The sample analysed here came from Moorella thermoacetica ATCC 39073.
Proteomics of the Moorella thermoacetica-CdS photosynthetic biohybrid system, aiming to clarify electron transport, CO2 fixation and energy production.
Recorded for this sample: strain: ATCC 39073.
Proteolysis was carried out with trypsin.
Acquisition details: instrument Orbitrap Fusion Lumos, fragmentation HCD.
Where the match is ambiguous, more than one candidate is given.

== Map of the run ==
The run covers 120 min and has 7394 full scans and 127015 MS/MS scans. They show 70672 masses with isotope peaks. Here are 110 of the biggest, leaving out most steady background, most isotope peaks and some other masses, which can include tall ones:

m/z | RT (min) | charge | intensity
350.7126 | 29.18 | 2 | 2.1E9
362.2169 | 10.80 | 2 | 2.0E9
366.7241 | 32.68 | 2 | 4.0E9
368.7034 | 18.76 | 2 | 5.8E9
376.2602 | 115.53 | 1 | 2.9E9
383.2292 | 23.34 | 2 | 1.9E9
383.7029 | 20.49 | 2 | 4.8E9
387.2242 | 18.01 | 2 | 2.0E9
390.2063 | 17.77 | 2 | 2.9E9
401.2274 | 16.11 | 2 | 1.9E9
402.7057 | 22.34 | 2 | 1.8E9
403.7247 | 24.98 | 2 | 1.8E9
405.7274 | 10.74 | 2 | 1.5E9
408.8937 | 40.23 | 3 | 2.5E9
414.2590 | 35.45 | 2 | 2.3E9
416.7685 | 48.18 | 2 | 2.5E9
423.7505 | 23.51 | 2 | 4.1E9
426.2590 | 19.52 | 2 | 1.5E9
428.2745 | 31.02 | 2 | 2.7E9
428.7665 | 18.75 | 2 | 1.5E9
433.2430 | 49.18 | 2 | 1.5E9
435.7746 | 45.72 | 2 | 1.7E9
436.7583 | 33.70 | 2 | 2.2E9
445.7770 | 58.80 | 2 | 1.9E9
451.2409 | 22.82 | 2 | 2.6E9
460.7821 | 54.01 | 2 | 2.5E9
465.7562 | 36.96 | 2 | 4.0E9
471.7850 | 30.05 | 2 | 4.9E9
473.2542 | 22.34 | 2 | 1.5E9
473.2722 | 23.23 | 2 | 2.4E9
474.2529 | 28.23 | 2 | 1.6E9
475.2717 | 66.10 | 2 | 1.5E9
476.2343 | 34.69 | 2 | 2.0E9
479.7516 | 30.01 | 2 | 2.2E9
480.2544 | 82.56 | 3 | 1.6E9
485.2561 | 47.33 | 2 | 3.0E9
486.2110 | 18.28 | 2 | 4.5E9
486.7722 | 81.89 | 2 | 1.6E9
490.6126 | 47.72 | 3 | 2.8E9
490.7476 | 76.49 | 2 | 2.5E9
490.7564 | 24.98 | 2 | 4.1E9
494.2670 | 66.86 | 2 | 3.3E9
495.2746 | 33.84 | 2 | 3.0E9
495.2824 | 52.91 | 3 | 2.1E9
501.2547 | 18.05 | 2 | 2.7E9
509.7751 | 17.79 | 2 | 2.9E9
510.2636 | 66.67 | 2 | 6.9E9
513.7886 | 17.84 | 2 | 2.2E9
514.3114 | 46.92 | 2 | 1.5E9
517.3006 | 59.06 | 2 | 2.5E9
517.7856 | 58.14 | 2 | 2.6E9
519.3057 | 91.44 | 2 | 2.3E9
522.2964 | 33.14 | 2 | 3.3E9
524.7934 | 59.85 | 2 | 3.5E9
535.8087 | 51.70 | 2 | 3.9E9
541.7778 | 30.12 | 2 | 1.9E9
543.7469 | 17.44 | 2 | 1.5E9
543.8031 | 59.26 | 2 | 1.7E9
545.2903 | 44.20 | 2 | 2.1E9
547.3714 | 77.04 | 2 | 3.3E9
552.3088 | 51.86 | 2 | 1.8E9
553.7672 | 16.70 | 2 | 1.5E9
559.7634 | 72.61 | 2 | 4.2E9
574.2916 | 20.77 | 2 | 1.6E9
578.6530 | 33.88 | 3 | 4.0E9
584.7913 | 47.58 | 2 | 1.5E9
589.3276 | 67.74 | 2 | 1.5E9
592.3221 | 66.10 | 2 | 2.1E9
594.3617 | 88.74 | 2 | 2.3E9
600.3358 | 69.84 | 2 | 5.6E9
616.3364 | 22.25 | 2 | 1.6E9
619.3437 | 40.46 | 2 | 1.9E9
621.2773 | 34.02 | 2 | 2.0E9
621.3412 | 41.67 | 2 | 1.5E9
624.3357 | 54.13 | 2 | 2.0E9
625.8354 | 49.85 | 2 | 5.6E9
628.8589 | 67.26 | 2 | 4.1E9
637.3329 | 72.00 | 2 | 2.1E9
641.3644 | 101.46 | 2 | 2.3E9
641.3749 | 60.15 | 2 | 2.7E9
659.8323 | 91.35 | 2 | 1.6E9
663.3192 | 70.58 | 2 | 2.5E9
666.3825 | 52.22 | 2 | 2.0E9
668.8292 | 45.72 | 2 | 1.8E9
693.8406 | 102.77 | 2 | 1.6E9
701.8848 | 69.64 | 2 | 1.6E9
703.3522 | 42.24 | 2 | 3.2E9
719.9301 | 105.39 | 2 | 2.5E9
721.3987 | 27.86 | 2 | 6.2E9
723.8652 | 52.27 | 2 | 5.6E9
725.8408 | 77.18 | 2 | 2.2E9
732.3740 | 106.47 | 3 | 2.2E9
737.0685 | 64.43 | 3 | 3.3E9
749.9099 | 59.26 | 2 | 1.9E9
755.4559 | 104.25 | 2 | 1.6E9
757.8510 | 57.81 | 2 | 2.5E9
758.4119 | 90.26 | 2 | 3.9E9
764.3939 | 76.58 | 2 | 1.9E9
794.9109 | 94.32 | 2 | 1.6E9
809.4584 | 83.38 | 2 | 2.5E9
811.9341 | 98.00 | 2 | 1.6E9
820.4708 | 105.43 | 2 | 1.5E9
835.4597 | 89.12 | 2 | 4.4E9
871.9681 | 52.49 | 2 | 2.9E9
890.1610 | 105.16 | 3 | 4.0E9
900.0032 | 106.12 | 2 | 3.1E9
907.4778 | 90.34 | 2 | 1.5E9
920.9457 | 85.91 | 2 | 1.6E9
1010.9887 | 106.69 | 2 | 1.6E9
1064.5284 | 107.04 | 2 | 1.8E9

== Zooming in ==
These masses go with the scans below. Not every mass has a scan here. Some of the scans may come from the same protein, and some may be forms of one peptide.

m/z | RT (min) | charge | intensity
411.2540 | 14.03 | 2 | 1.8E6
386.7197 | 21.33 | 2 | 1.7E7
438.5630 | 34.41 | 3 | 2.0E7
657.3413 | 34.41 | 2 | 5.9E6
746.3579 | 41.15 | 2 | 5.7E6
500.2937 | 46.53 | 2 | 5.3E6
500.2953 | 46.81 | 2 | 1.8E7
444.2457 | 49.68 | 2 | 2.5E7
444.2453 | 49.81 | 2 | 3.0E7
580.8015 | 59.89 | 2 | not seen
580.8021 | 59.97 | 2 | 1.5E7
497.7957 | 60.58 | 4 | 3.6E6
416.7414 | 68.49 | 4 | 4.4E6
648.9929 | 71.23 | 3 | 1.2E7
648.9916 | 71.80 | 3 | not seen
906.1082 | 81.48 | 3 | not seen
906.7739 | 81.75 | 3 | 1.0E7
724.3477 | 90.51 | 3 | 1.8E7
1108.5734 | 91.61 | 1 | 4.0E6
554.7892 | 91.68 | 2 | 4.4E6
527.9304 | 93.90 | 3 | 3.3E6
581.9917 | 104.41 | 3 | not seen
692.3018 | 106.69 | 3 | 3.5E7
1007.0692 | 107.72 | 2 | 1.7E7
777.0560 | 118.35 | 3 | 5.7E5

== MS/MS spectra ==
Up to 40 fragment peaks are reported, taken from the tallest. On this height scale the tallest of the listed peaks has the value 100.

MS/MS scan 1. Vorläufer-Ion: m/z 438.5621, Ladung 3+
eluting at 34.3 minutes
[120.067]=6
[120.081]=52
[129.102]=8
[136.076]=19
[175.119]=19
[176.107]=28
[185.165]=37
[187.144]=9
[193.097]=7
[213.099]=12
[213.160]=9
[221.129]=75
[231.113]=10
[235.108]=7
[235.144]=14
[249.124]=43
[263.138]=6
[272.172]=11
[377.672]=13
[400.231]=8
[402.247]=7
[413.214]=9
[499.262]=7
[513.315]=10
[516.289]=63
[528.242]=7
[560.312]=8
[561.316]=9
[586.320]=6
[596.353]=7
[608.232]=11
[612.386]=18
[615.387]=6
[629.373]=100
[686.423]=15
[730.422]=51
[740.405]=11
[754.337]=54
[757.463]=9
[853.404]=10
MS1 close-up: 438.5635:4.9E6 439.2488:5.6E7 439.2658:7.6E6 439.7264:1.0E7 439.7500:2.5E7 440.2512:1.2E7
Best match: LVTFVPEDHEK
Confidence: 99%
From: GTP cyclohydrolase 1 type 2 homolog (Moth_0626, Q2RKT3)
Fragment ions: [(754.34, "y6"), (120.08, "immonium F"), (185.17, "a2"), (377.67, "y6++"), (608.23, "internal PEDHE"), (853.40, "y7"), (213.16, "b2"), (413.21, "y3"), (129.10, "y1-H2O"), (528.24, "y4")]
Likely co-fragmented peptide: FTINQVR (2+), giving y1 175.12, b2 249.12, y3 402.25, y4 516.29, y5 629.37, y6 730.42

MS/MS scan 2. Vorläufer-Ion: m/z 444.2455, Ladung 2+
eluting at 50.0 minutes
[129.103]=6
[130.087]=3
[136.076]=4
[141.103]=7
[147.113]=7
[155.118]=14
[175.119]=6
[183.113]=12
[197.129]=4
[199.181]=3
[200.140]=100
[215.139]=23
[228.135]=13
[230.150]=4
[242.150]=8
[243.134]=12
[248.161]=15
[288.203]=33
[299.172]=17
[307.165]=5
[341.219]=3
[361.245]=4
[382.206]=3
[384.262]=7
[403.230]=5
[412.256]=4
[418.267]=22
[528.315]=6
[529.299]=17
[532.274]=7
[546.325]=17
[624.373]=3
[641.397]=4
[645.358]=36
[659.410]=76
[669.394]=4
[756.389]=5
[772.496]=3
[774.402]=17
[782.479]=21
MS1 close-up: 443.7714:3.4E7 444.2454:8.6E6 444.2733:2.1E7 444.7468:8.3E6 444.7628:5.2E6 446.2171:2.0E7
Best match: LELEDIR
Confidence: 99%
From: GTP cyclohydrolase 1 type 2 homolog (Moth_0626, Q2RKT3)
Fragment ions: [(645.36, "y5"), (288.20, "y2"), (215.14, "a2"), (774.40, "y6"), (243.13, "b2"), (532.27, "y4"), (175.12, "y1"), (403.23, "y3"), (756.39, "y6-H2O")]
Likely co-fragmented peptide: NILQGLTK (2+), giving y1 147.11, b2 228.14, y2 248.16, b3 341.22, y3 361.25, y4 418.27, y5 546.33, y6 659.41, y7 772.50

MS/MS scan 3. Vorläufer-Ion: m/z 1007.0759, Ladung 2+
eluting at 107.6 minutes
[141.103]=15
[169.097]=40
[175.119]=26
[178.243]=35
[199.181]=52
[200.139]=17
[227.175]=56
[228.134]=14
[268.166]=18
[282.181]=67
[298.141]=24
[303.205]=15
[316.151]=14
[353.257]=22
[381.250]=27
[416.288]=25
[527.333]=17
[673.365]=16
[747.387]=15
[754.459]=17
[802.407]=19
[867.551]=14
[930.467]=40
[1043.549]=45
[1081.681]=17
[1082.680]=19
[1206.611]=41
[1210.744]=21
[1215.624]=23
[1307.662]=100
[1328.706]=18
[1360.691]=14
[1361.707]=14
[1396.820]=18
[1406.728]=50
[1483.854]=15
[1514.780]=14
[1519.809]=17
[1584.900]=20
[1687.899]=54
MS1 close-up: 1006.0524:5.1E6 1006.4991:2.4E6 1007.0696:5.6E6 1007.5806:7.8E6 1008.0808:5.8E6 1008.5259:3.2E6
Best match: LIVPALVTYLQEQLQER
Confidence: 99%
From: GTP cyclohydrolase 1 type 2 homolog (Moth_0626, Q2RKT3)
Fragment ions: [(1307.66, "y10"), (282.18, "internal PAL"), (227.18, "b2"), (1687.90, "y14"), (199.18, "a2"), (1406.73, "y11"), (1043.55, "y8"), (1206.61, "y9"), (930.47, "y7"), (169.10, "internal PA"), (381.25, "internal IVPA"), (175.12, "y1"), (802.41, "y6"), (268.17, "internal VPA"), (1519.81, "y12"), (673.37, "y5"), (141.10, "internal PA-CO")]

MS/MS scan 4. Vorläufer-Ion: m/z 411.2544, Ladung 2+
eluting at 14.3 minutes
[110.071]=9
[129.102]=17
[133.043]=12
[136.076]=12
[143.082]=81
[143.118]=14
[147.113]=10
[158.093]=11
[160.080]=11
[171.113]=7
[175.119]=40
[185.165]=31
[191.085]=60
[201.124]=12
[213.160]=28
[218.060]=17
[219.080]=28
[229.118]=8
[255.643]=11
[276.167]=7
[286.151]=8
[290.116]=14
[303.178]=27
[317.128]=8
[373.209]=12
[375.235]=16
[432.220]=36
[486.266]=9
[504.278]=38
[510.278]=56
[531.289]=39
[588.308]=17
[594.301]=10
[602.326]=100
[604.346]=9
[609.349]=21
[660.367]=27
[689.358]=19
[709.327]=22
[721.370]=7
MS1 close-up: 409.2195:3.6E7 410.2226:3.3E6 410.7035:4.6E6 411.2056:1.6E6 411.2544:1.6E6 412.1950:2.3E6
Best match: VLVPTHR
Confidence: 90%
From: GTP cyclohydrolase 1 type 2 homolog (Moth_0626, Q2RKT3)
Fragment ions: [(510.28, "y4"), (175.12, "y1"), (185.17, "a2"), (213.16, "b2"), (609.35, "y5"), (255.64, "y4++"), (158.09, "y1-NH3"), (110.07, "immonium H")]
Likely co-fragmented peptide: C[Carbamidomethyl]GVEVTR (2+), giving b2 218.06, y2 276.17, b3 317.13, y3 375.24, y4 504.28, y6 660.37

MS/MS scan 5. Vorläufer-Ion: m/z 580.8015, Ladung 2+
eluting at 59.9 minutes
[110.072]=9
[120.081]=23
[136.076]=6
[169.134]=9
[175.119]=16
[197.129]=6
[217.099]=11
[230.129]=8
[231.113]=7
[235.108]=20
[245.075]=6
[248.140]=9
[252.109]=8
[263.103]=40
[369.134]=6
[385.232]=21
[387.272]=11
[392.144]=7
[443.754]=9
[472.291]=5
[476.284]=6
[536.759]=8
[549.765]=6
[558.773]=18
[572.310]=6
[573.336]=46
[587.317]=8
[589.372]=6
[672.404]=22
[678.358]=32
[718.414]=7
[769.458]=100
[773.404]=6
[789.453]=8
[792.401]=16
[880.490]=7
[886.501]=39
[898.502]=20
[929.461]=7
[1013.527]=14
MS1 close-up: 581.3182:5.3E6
Best match: FDEPVGELVR
Confidence: 99%
From: GTP cyclohydrolase 1 type 2 homolog (Moth_0626, Q2RKT3)
Fragment ions: [(769.46, "y7"), (573.34, "y5"), (263.10, "b2"), (120.08, "immonium F"), (672.40, "y6"), (385.23, "y7++"), (235.11, "a2"), (898.50, "y8"), (175.12, "y1"), (1013.53, "y9"), (387.27, "y3"), (169.13, "internal PV-CO"), (392.14, "b3"), (880.49, "y8-H2O"), (245.08, "internal DE"), (197.13, "internal PV")]
Likely co-fragmented peptide: QFPAEITISR (2+), giving y4 476.28, y6 718.41, y7 789.45, y8 886.50

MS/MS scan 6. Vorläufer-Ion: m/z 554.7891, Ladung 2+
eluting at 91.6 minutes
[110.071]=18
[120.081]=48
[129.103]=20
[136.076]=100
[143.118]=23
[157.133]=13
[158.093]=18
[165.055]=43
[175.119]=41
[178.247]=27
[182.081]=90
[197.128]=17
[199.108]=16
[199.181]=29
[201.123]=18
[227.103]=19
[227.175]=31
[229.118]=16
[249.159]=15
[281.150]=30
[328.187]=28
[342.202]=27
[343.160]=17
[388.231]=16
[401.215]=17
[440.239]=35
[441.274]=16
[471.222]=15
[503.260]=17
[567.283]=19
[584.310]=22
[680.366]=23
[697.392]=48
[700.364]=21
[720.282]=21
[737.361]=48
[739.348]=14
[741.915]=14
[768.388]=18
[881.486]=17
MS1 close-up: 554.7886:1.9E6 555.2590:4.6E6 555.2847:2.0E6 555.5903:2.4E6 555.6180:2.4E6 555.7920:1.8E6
Best match: LLQDNIMVY
Confidence: 99%
From: GTP cyclohydrolase 1 type 2 homolog (Moth_0626, Q2RKT3)
Fragment ions: [(136.08, "immonium Y"), (182.08, "y1"), (697.39, "b6"), (227.18, "b2"), (281.15, "y2"), (199.18, "a2"), (680.37, "b6-NH3"), (584.31, "b5"), (567.28, "b5-NH3"), (343.16, "internal DNI"), (471.22, "internal LQDN")]

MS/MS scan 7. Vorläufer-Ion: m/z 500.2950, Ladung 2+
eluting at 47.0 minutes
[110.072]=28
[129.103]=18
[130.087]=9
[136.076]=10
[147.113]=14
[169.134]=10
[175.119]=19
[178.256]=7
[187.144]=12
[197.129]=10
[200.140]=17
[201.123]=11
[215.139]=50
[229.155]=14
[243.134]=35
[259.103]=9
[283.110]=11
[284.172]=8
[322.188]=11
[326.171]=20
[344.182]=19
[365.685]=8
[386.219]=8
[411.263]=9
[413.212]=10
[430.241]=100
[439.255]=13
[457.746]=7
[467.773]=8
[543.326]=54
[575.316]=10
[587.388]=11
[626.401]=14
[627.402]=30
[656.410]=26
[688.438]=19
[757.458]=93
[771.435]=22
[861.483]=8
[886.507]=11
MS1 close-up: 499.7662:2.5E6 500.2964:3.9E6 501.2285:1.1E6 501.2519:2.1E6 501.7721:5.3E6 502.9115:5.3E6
Best match: LETIIPTGR
Confidence: 99%
From: GTP cyclohydrolase 1 type 2 homolog (Moth_0626, Q2RKT3)
Fragment ions: [(430.24, "y4"), (757.46, "y7"), (543.33, "y5"), (215.14, "a2"), (243.13, "b2"), (656.41, "y6"), (326.17, "b3-H2O"), (344.18, "b3"), (175.12, "y1"), (439.26, "b4-H2O"), (886.51, "y8"), (413.21, "y4-NH3")]

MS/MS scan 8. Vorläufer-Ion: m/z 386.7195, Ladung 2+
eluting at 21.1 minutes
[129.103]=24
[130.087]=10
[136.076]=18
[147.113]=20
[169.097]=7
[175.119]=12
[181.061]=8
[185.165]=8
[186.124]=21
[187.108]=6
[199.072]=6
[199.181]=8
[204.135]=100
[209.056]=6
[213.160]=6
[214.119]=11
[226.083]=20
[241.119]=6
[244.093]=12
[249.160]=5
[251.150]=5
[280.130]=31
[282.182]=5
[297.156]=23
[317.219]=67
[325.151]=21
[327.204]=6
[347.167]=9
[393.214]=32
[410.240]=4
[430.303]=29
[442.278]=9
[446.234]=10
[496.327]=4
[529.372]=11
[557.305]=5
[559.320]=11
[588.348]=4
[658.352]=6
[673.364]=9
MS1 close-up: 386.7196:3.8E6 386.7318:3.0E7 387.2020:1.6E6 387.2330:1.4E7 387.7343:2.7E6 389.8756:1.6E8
Best match: VNLVGDR
Confidence: 90%
From: GTP cyclohydrolase 1 type 2 homolog (Moth_0626, Q2RKT3)
Fragment ions: [(186.12, "a2"), (175.12, "y1"), (559.32, "y5"), (214.12, "b2"), (446.23, "y4"), (347.17, "y3"), (673.36, "y6"), (327.20, "b3")]

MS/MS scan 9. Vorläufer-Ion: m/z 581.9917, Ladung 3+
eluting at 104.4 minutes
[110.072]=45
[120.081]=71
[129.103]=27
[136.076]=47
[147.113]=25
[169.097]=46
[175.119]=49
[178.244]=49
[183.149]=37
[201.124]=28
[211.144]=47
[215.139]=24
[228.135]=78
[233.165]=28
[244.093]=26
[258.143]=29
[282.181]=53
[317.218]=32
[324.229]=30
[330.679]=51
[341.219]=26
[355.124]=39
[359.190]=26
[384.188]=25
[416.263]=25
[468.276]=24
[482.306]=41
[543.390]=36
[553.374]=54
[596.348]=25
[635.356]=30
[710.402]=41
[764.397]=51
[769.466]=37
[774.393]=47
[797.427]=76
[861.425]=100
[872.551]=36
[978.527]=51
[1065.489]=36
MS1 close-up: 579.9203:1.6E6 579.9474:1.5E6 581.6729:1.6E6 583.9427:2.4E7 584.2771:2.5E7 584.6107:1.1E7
Best match: TGVLPQAVTLEEFALR
Confidence: 90%
From: GTP cyclohydrolase 1 type 2 homolog (Moth_0626, Q2RKT3)
Fragment ions: [(120.08, "immonium F"), (764.40, "y6"), (978.53, "y8"), (175.12, "y1"), (635.36, "y5"), (258.14, "b3"), (596.35, "b6"), (468.28, "b5")]
Likely co-fragmented peptide: LNLPAIFISGGPM[Oxidation]LAGR (3+), giving b2 228.14, b3 341.22, y4 416.26, b7 769.47, y8 774.39, y9 861.43

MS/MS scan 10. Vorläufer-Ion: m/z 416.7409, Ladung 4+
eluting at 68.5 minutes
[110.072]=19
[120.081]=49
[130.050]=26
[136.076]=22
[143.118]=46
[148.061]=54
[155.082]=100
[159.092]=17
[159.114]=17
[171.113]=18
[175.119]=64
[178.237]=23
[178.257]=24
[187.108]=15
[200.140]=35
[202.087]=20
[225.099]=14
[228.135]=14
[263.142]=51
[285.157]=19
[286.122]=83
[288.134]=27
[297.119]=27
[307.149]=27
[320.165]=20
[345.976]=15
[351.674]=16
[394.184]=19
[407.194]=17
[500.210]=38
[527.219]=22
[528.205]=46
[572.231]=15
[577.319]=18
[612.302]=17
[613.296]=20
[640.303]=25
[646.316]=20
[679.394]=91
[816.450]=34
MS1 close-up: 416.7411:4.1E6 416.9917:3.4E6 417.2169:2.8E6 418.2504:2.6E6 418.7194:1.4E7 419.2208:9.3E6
Best match: AVNLIISHHPLFFR
Confidence: 90%
From: GTP cyclohydrolase 1 type 2 homolog (Moth_0626, Q2RKT3)
Fragment ions: [(679.39, "y5"), (175.12, "y1"), (120.08, "immonium F"), (143.12, "a2"), (816.45, "y6"), (110.07, "immonium H"), (285.16, "b3"), (171.11, "b2"), (577.32, "y9++")]

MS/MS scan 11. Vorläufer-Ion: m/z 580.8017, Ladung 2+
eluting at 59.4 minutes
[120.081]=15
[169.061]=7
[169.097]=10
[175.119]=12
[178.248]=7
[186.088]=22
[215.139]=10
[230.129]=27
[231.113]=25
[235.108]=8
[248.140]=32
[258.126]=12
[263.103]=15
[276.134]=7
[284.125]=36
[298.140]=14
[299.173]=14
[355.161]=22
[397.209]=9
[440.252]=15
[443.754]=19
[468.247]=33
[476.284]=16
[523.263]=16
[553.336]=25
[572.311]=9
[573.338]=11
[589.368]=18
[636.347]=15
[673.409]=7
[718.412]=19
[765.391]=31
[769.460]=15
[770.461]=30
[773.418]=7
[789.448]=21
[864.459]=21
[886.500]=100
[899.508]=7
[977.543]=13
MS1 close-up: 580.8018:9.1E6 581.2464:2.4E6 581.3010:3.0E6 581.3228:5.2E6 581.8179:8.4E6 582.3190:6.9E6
The same precursor as scan 5 and at about the same time. Recurring here: scan 5's b2, y1, y5 and y7.
Best match: FDEPVGELVR
Confidence: 90%
From: GTP cyclohydrolase 1 type 2 homolog (Moth_0626, Q2RKT3)
Fragment ions: [(769.46, "y7"), (263.10, "b2"), (120.08, "immonium F"), (175.12, "y1"), (573.34, "y5"), (235.11, "a2")]
Likely co-fragmented peptide: QFPAEITISR (2+), giving b2 276.13, y4 476.28, y5 589.37, y6 718.41, y7 789.45, y8 886.50

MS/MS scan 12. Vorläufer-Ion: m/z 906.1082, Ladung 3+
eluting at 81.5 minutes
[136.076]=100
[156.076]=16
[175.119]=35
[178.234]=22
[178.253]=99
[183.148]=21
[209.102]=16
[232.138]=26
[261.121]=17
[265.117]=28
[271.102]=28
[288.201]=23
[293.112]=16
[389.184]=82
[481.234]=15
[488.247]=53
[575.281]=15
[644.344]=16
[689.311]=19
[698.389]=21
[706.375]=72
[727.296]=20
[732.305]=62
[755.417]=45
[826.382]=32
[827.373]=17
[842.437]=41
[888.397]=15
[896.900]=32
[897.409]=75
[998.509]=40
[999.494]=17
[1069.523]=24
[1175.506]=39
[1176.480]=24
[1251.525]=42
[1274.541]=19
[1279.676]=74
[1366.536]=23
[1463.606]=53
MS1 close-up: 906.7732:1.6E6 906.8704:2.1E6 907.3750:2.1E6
Best match: AHPYEEVAYDVYPLANEGPAQGIGR
Confidence: 99%
From: GTP cyclohydrolase 1 type 2 homolog (Moth_0626, Q2RKT3)
Fragment ions: [(136.08, "immonium Y"), (897.41, "b8"), (1279.68, "y13"), (755.42, "y8"), (998.51, "y10"), (1175.51, "b10"), (175.12, "y1"), (826.38, "b7"), (232.14, "y2"), (1069.52, "y11"), (698.39, "y7"), (727.30, "b6"), (689.31, "internal PYEEVA"), (209.10, "b2")]

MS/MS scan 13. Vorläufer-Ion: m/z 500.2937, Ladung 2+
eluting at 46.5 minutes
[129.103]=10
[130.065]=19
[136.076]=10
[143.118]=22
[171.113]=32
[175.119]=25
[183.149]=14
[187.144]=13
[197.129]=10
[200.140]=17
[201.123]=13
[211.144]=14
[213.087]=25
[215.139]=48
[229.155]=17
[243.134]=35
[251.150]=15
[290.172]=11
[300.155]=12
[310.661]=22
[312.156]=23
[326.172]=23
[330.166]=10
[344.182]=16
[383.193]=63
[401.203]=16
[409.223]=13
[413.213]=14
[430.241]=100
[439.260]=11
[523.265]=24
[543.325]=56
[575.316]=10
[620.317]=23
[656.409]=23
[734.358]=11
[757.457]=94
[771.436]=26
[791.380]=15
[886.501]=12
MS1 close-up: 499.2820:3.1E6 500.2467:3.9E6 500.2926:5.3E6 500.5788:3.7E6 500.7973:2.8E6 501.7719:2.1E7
Same precursor as scan 7 and at about the same time. Recurring here: scan 7's b2, b3, y1, y4, y5, y6, y7 and y8.
Best match: LETIIPTGR
Confidence: 99%
From: GTP cyclohydrolase 1 type 2 homolog (Moth_0626, Q2RKT3)
Fragment ions: [(430.24, "y4"), (757.46, "y7"), (543.33, "y5"), (215.14, "a2"), (243.13, "b2"), (175.12, "y1"), (656.41, "y6"), (326.17, "b3-H2O"), (344.18, "b3"), (183.15, "internal IP-CO"), (211.14, "internal IP"), (413.21, "y4-NH3"), (886.50, "y8"), (439.26, "b4-H2O")]
Likely co-fragmented peptide: IHVDGWGGGPNAYR (3+), giving b2 251.15, y4 523.27, y5 620.32, y7 734.36, y8 791.38

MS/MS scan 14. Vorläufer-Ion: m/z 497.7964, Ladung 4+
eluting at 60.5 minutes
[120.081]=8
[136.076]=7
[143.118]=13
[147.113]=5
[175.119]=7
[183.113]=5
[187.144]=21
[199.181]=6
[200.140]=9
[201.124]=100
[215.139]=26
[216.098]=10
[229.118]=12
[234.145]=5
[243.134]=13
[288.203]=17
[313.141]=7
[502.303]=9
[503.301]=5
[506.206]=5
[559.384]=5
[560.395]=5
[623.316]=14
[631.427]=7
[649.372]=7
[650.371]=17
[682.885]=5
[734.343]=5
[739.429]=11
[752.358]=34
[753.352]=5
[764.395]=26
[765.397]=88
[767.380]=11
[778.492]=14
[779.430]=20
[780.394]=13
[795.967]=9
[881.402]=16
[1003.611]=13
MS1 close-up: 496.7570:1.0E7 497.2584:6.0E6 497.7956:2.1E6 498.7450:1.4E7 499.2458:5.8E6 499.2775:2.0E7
Best match: AVNLIISHHPLFFRPVK
Confidence: 90%
From: GTP cyclohydrolase 1 type 2 homolog (Moth_0626, Q2RKT3)
Fragment ions: [(1003.61, "y8"), (143.12, "a2"), (739.43, "y12++"), (795.97, "y13++"), (120.08, "immonium F"), (682.89, "y11++"), (147.11, "y1")]

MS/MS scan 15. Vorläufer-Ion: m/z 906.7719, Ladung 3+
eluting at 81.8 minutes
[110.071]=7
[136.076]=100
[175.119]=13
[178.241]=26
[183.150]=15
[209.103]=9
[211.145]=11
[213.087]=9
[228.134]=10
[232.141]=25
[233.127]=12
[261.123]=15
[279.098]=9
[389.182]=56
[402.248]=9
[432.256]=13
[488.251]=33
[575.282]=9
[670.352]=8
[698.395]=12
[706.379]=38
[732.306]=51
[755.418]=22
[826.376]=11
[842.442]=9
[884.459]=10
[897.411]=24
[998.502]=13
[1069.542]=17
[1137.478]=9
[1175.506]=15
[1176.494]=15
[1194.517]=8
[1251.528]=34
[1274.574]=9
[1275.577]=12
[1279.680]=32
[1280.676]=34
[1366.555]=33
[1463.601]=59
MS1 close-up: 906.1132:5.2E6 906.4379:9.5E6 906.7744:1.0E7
Best match: AHPYEEVAYDVYPLANEGPAQGIGR at M+2
Confidence: 99%
From: GTP cyclohydrolase 1 type 2 homolog (Moth_0626, Q2RKT3)
Fragment ions: [(136.08, "immonium Y"), (1280.68, "y13 13C"), (1279.68, "y13"), (232.14, "y2"), (897.41, "b8"), (755.42, "y8"), (1069.54, "y11"), (1175.51, "b10"), (998.50, "y10"), (175.12, "y1"), (698.40, "y7"), (1275.58, "b11 13C"), (826.38, "b7"), (884.46, "y9"), (228.13, "internal GIG"), (209.10, "b2"), (1274.57, "b11"), (402.25, "y4"), (110.07, "immonium H")]

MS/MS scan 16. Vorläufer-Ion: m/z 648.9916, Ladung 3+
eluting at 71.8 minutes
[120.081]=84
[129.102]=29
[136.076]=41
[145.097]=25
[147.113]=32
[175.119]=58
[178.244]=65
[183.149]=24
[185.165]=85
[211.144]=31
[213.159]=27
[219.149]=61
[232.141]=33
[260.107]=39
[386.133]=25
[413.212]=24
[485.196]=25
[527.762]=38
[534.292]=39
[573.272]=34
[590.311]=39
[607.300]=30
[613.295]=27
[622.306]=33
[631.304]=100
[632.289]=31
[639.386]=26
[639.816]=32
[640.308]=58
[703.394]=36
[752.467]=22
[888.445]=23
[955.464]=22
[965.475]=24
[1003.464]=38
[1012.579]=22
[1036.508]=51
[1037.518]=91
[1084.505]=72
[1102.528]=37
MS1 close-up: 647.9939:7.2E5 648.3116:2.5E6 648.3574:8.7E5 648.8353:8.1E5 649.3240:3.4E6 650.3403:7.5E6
Best match: TAQAMGLAVVDAGHFATER
Confidence: 60%
Alternatives: something unlisted - 40%
From: GTP cyclohydrolase 1 type 2 homolog (Moth_0626, Q2RKT3), if the peptide is right
Fragment ions: [(120.08, "immonium F"), (1084.51, "y10-H2O"), (175.12, "y1"), (260.11, "internal AMG"), (1003.46, "y9"), (1102.53, "y10"), (145.10, "a2"), (888.45, "y8")]

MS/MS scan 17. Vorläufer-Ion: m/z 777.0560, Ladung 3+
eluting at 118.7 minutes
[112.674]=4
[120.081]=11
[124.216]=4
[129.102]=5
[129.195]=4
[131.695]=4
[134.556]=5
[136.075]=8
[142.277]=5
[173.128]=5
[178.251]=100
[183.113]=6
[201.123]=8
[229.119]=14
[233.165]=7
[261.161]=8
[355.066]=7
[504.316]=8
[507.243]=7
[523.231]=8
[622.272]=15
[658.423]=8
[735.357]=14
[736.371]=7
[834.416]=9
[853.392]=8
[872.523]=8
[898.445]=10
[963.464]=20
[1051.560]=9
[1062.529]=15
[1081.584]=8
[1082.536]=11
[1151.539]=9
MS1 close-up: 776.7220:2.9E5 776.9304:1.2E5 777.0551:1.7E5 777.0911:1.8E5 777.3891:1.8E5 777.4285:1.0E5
Best match: no reliable match

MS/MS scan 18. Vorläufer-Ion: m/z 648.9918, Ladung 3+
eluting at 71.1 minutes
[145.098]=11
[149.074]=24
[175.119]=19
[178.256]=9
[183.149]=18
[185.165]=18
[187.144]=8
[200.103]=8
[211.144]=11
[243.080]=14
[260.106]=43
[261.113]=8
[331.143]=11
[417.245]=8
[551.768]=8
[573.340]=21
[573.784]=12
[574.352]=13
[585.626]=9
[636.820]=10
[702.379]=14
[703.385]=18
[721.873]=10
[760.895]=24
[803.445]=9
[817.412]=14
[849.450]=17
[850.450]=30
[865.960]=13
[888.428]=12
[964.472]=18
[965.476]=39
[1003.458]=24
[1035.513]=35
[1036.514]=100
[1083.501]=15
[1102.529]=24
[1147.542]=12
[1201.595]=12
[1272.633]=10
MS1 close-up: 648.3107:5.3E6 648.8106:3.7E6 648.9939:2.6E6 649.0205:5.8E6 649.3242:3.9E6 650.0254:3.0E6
Best match: TAQAMGLAVVDAGHFATER
Confidence: 90%
From: GTP cyclohydrolase 1 type 2 homolog (Moth_0626, Q2RKT3)
Fragment ions: [(1102.53, "y10"), (1003.46, "y9"), (175.12, "y1"), (888.43, "y8"), (1201.60, "y11"), (145.10, "a2"), (721.87, "y14++"), (636.82, "y12++"), (1272.63, "y12"), (551.77, "y10++")]
Likely co-fragmented peptide: MQADFEGVLER (2+), giving b2 260.11, b3 331.14, y3 417.25, y6 702.38, y7 849.45, y8 964.47, y9 1035.51

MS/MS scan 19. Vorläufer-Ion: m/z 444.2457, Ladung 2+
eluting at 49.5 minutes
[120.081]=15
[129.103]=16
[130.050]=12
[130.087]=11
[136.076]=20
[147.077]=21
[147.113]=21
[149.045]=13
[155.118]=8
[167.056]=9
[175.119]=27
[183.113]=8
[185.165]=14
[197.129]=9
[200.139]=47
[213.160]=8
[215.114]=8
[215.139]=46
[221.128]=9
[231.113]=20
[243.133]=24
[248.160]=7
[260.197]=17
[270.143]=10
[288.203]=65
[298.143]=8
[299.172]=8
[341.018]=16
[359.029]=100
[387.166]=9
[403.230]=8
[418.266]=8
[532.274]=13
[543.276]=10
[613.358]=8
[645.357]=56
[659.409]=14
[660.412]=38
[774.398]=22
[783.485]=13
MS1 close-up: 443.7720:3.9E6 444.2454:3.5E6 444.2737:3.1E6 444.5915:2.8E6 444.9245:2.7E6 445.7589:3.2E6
The same precursor as scan 2 and at about the same time. Shared peaks include scan 2's b2, y1, y2, y3, y4, y5 and y6.
Best match: LELEDIR
Confidence: 99%
From: GTP cyclohydrolase 1 type 2 homolog (Moth_0626, Q2RKT3)
Fragment ions: [(288.20, "y2"), (645.36, "y5"), (215.14, "a2"), (175.12, "y1"), (243.13, "b2"), (774.40, "y6"), (532.27, "y4"), (403.23, "y3")]

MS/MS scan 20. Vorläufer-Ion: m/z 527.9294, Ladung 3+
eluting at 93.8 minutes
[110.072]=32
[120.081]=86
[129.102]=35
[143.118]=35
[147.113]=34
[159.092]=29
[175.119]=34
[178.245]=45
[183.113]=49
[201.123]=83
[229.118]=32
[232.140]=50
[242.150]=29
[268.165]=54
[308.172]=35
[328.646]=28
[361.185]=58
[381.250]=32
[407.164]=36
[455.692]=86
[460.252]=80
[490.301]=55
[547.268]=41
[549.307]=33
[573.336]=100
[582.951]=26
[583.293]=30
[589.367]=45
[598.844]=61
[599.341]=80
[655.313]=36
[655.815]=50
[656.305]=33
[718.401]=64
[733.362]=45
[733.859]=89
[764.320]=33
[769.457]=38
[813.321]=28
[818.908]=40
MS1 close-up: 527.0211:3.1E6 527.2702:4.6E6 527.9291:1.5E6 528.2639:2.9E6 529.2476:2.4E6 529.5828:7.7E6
Best match: NLRFDEPVGELVR and a calcium ion in place of two protons (+37.947 Da), position not fixed by the fragments
Confidence: 40%
Alternatives: something unlisted - 60%
From: GTP cyclohydrolase 1 type 2 homolog (Moth_0626, Q2RKT3), if the peptide is right
Fragment ions: [(573.34, "y5"), (455.69, "b7++"), (120.08, "immonium F"), (769.46, "y7"), (407.16, "b6++"), (175.12, "y1"), (813.32, "b6")]

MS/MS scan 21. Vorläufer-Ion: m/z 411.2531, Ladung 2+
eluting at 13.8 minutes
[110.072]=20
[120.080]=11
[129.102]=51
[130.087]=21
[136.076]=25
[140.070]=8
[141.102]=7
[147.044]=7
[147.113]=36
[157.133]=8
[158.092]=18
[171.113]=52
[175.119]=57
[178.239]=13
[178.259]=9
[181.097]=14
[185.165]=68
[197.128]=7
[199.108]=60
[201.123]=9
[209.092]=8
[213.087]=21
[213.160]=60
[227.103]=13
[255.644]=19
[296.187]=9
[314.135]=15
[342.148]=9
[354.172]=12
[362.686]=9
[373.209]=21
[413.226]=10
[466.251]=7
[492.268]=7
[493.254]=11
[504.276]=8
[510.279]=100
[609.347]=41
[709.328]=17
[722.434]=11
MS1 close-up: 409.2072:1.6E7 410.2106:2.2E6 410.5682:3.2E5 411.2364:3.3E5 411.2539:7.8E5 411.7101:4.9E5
The same precursor as scan 4 and at about the same time. The peaks in common include scan 4's b2, y1, y4, y4++ and y5.
Best match: VLVPTHR
Confidence: 99%
From: GTP cyclohydrolase 1 type 2 homolog (Moth_0626, Q2RKT3)
Fragment ions: [(510.28, "y4"), (185.17, "a2"), (199.11, "internal PT"), (213.16, "b2"), (175.12, "y1"), (171.11, "internal PT-CO"), (609.35, "y5"), (110.07, "immonium H"), (255.64, "y4++"), (158.09, "y1-NH3"), (181.10, "internal PT-H2O"), (722.43, "y6"), (493.25, "y4-NH3"), (413.23, "y3"), (492.27, "y4-H2O"), (197.13, "internal VP")]

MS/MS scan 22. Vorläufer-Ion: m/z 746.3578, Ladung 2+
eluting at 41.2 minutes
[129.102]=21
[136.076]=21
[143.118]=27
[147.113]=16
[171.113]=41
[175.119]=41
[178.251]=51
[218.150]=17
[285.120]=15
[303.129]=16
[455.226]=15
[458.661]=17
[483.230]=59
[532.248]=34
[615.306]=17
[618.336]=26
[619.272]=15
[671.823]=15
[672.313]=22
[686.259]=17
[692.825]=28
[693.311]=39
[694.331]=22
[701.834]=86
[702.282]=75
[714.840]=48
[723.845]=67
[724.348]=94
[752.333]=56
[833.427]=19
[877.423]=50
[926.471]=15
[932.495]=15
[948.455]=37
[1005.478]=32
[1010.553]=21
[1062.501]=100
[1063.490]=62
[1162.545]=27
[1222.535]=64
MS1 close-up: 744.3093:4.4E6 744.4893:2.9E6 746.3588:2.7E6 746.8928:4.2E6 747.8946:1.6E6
Best match: VAVC[Carbamidomethyl]GGAGSDVMAAAR
Confidence: 99%
From: GTP cyclohydrolase 1 type 2 homolog (Moth_0626, Q2RKT3)
Fragment ions: [(1062.50, "y12"), (1222.54, "y13"), (877.42, "y9"), (175.12, "y1"), (171.11, "b2"), (948.46, "y10"), (1005.48, "y11"), (143.12, "a2"), (618.34, "y6"), (672.31, "b8")]

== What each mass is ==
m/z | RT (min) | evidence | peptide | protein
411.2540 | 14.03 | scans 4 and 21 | VLVPTHR | GTP cyclohydrolase 1 type 2 homolog (Q2RKT3)
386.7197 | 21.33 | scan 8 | VNLVGDR | GTP cyclohydrolase 1 type 2 homolog (Q2RKT3)
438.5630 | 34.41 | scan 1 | LVTFVPEDHEK | GTP cyclohydrolase 1 type 2 homolog (Q2RKT3)
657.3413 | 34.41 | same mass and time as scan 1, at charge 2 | LVTFVPEDHEK | GTP cyclohydrolase 1 type 2 homolog (Q2RKT3)
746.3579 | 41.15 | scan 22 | VAVC[Carbamidomethyl]GGAGSDVMAAAR | GTP cyclohydrolase 1 type 2 homolog (Q2RKT3)
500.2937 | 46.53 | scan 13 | LETIIPTGR | GTP cyclohydrolase 1 type 2 homolog (Q2RKT3)
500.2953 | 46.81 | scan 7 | LETIIPTGR | GTP cyclohydrolase 1 type 2 homolog (Q2RKT3)
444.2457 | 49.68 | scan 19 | LELEDIR | GTP cyclohydrolase 1 type 2 homolog (Q2RKT3)
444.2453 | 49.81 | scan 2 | LELEDIR | GTP cyclohydrolase 1 type 2 homolog (Q2RKT3)
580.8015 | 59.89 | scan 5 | FDEPVGELVR | GTP cyclohydrolase 1 type 2 homolog (Q2RKT3)
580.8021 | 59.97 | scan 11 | FDEPVGELVR | GTP cyclohydrolase 1 type 2 homolog (Q2RKT3)
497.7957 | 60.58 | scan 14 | AVNLIISHHPLFFRPVK | GTP cyclohydrolase 1 type 2 homolog (Q2RKT3)
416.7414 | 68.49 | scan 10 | AVNLIISHHPLFFR | GTP cyclohydrolase 1 type 2 homolog (Q2RKT3)
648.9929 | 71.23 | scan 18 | TAQAMGLAVVDAGHFATER | GTP cyclohydrolase 1 type 2 homolog (Q2RKT3)
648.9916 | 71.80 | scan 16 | TAQAMGLAVVDAGHFATER (uncertain) | GTP cyclohydrolase 1 type 2 homolog (Q2RKT3), if the peptide is right
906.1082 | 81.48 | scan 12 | AHPYEEVAYDVYPLANEGPAQGIGR | GTP cyclohydrolase 1 type 2 homolog (Q2RKT3)
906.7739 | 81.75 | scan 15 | AHPYEEVAYDVYPLANEGPAQGIGR at M+2 | GTP cyclohydrolase 1 type 2 homolog (Q2RKT3)
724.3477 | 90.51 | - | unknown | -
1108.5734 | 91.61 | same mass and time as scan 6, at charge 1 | LLQDNIMVY | GTP cyclohydrolase 1 type 2 homolog (Q2RKT3)
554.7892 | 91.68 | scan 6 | LLQDNIMVY | GTP cyclohydrolase 1 type 2 homolog (Q2RKT3)
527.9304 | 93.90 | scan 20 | NLRFDEPVGELVR with a calcium ion in place of two protons (+37.947 Da); the site is not settled (only a guess) | GTP cyclohydrolase 1 type 2 homolog (Q2RKT3), if the peptide is right
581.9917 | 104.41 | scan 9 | TGVLPQAVTLEEFALR | GTP cyclohydrolase 1 type 2 homolog (Q2RKT3)
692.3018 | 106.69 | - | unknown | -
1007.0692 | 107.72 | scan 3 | LIVPALVTYLQEQLQER | GTP cyclohydrolase 1 type 2 homolog (Q2RKT3)
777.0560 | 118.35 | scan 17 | unknown | -

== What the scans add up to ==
- Scans 1, 2, 3, 4, 5, 6, 7, 8, 9, 10, 11, 12, 13, 14, 15, 18, 19, 21 and 22: 14 peptides of GTP cyclohydrolase 1 type 2 homolog (Moth_0626, Q2RKT3). These scans cover residues 59-75, 79-88, 90-98, 119-132, 138-148, 202-210, 221-261, 271-277, 284-299 and 318-353 of its 370 residues. Scans 16 and 20 may belong here too.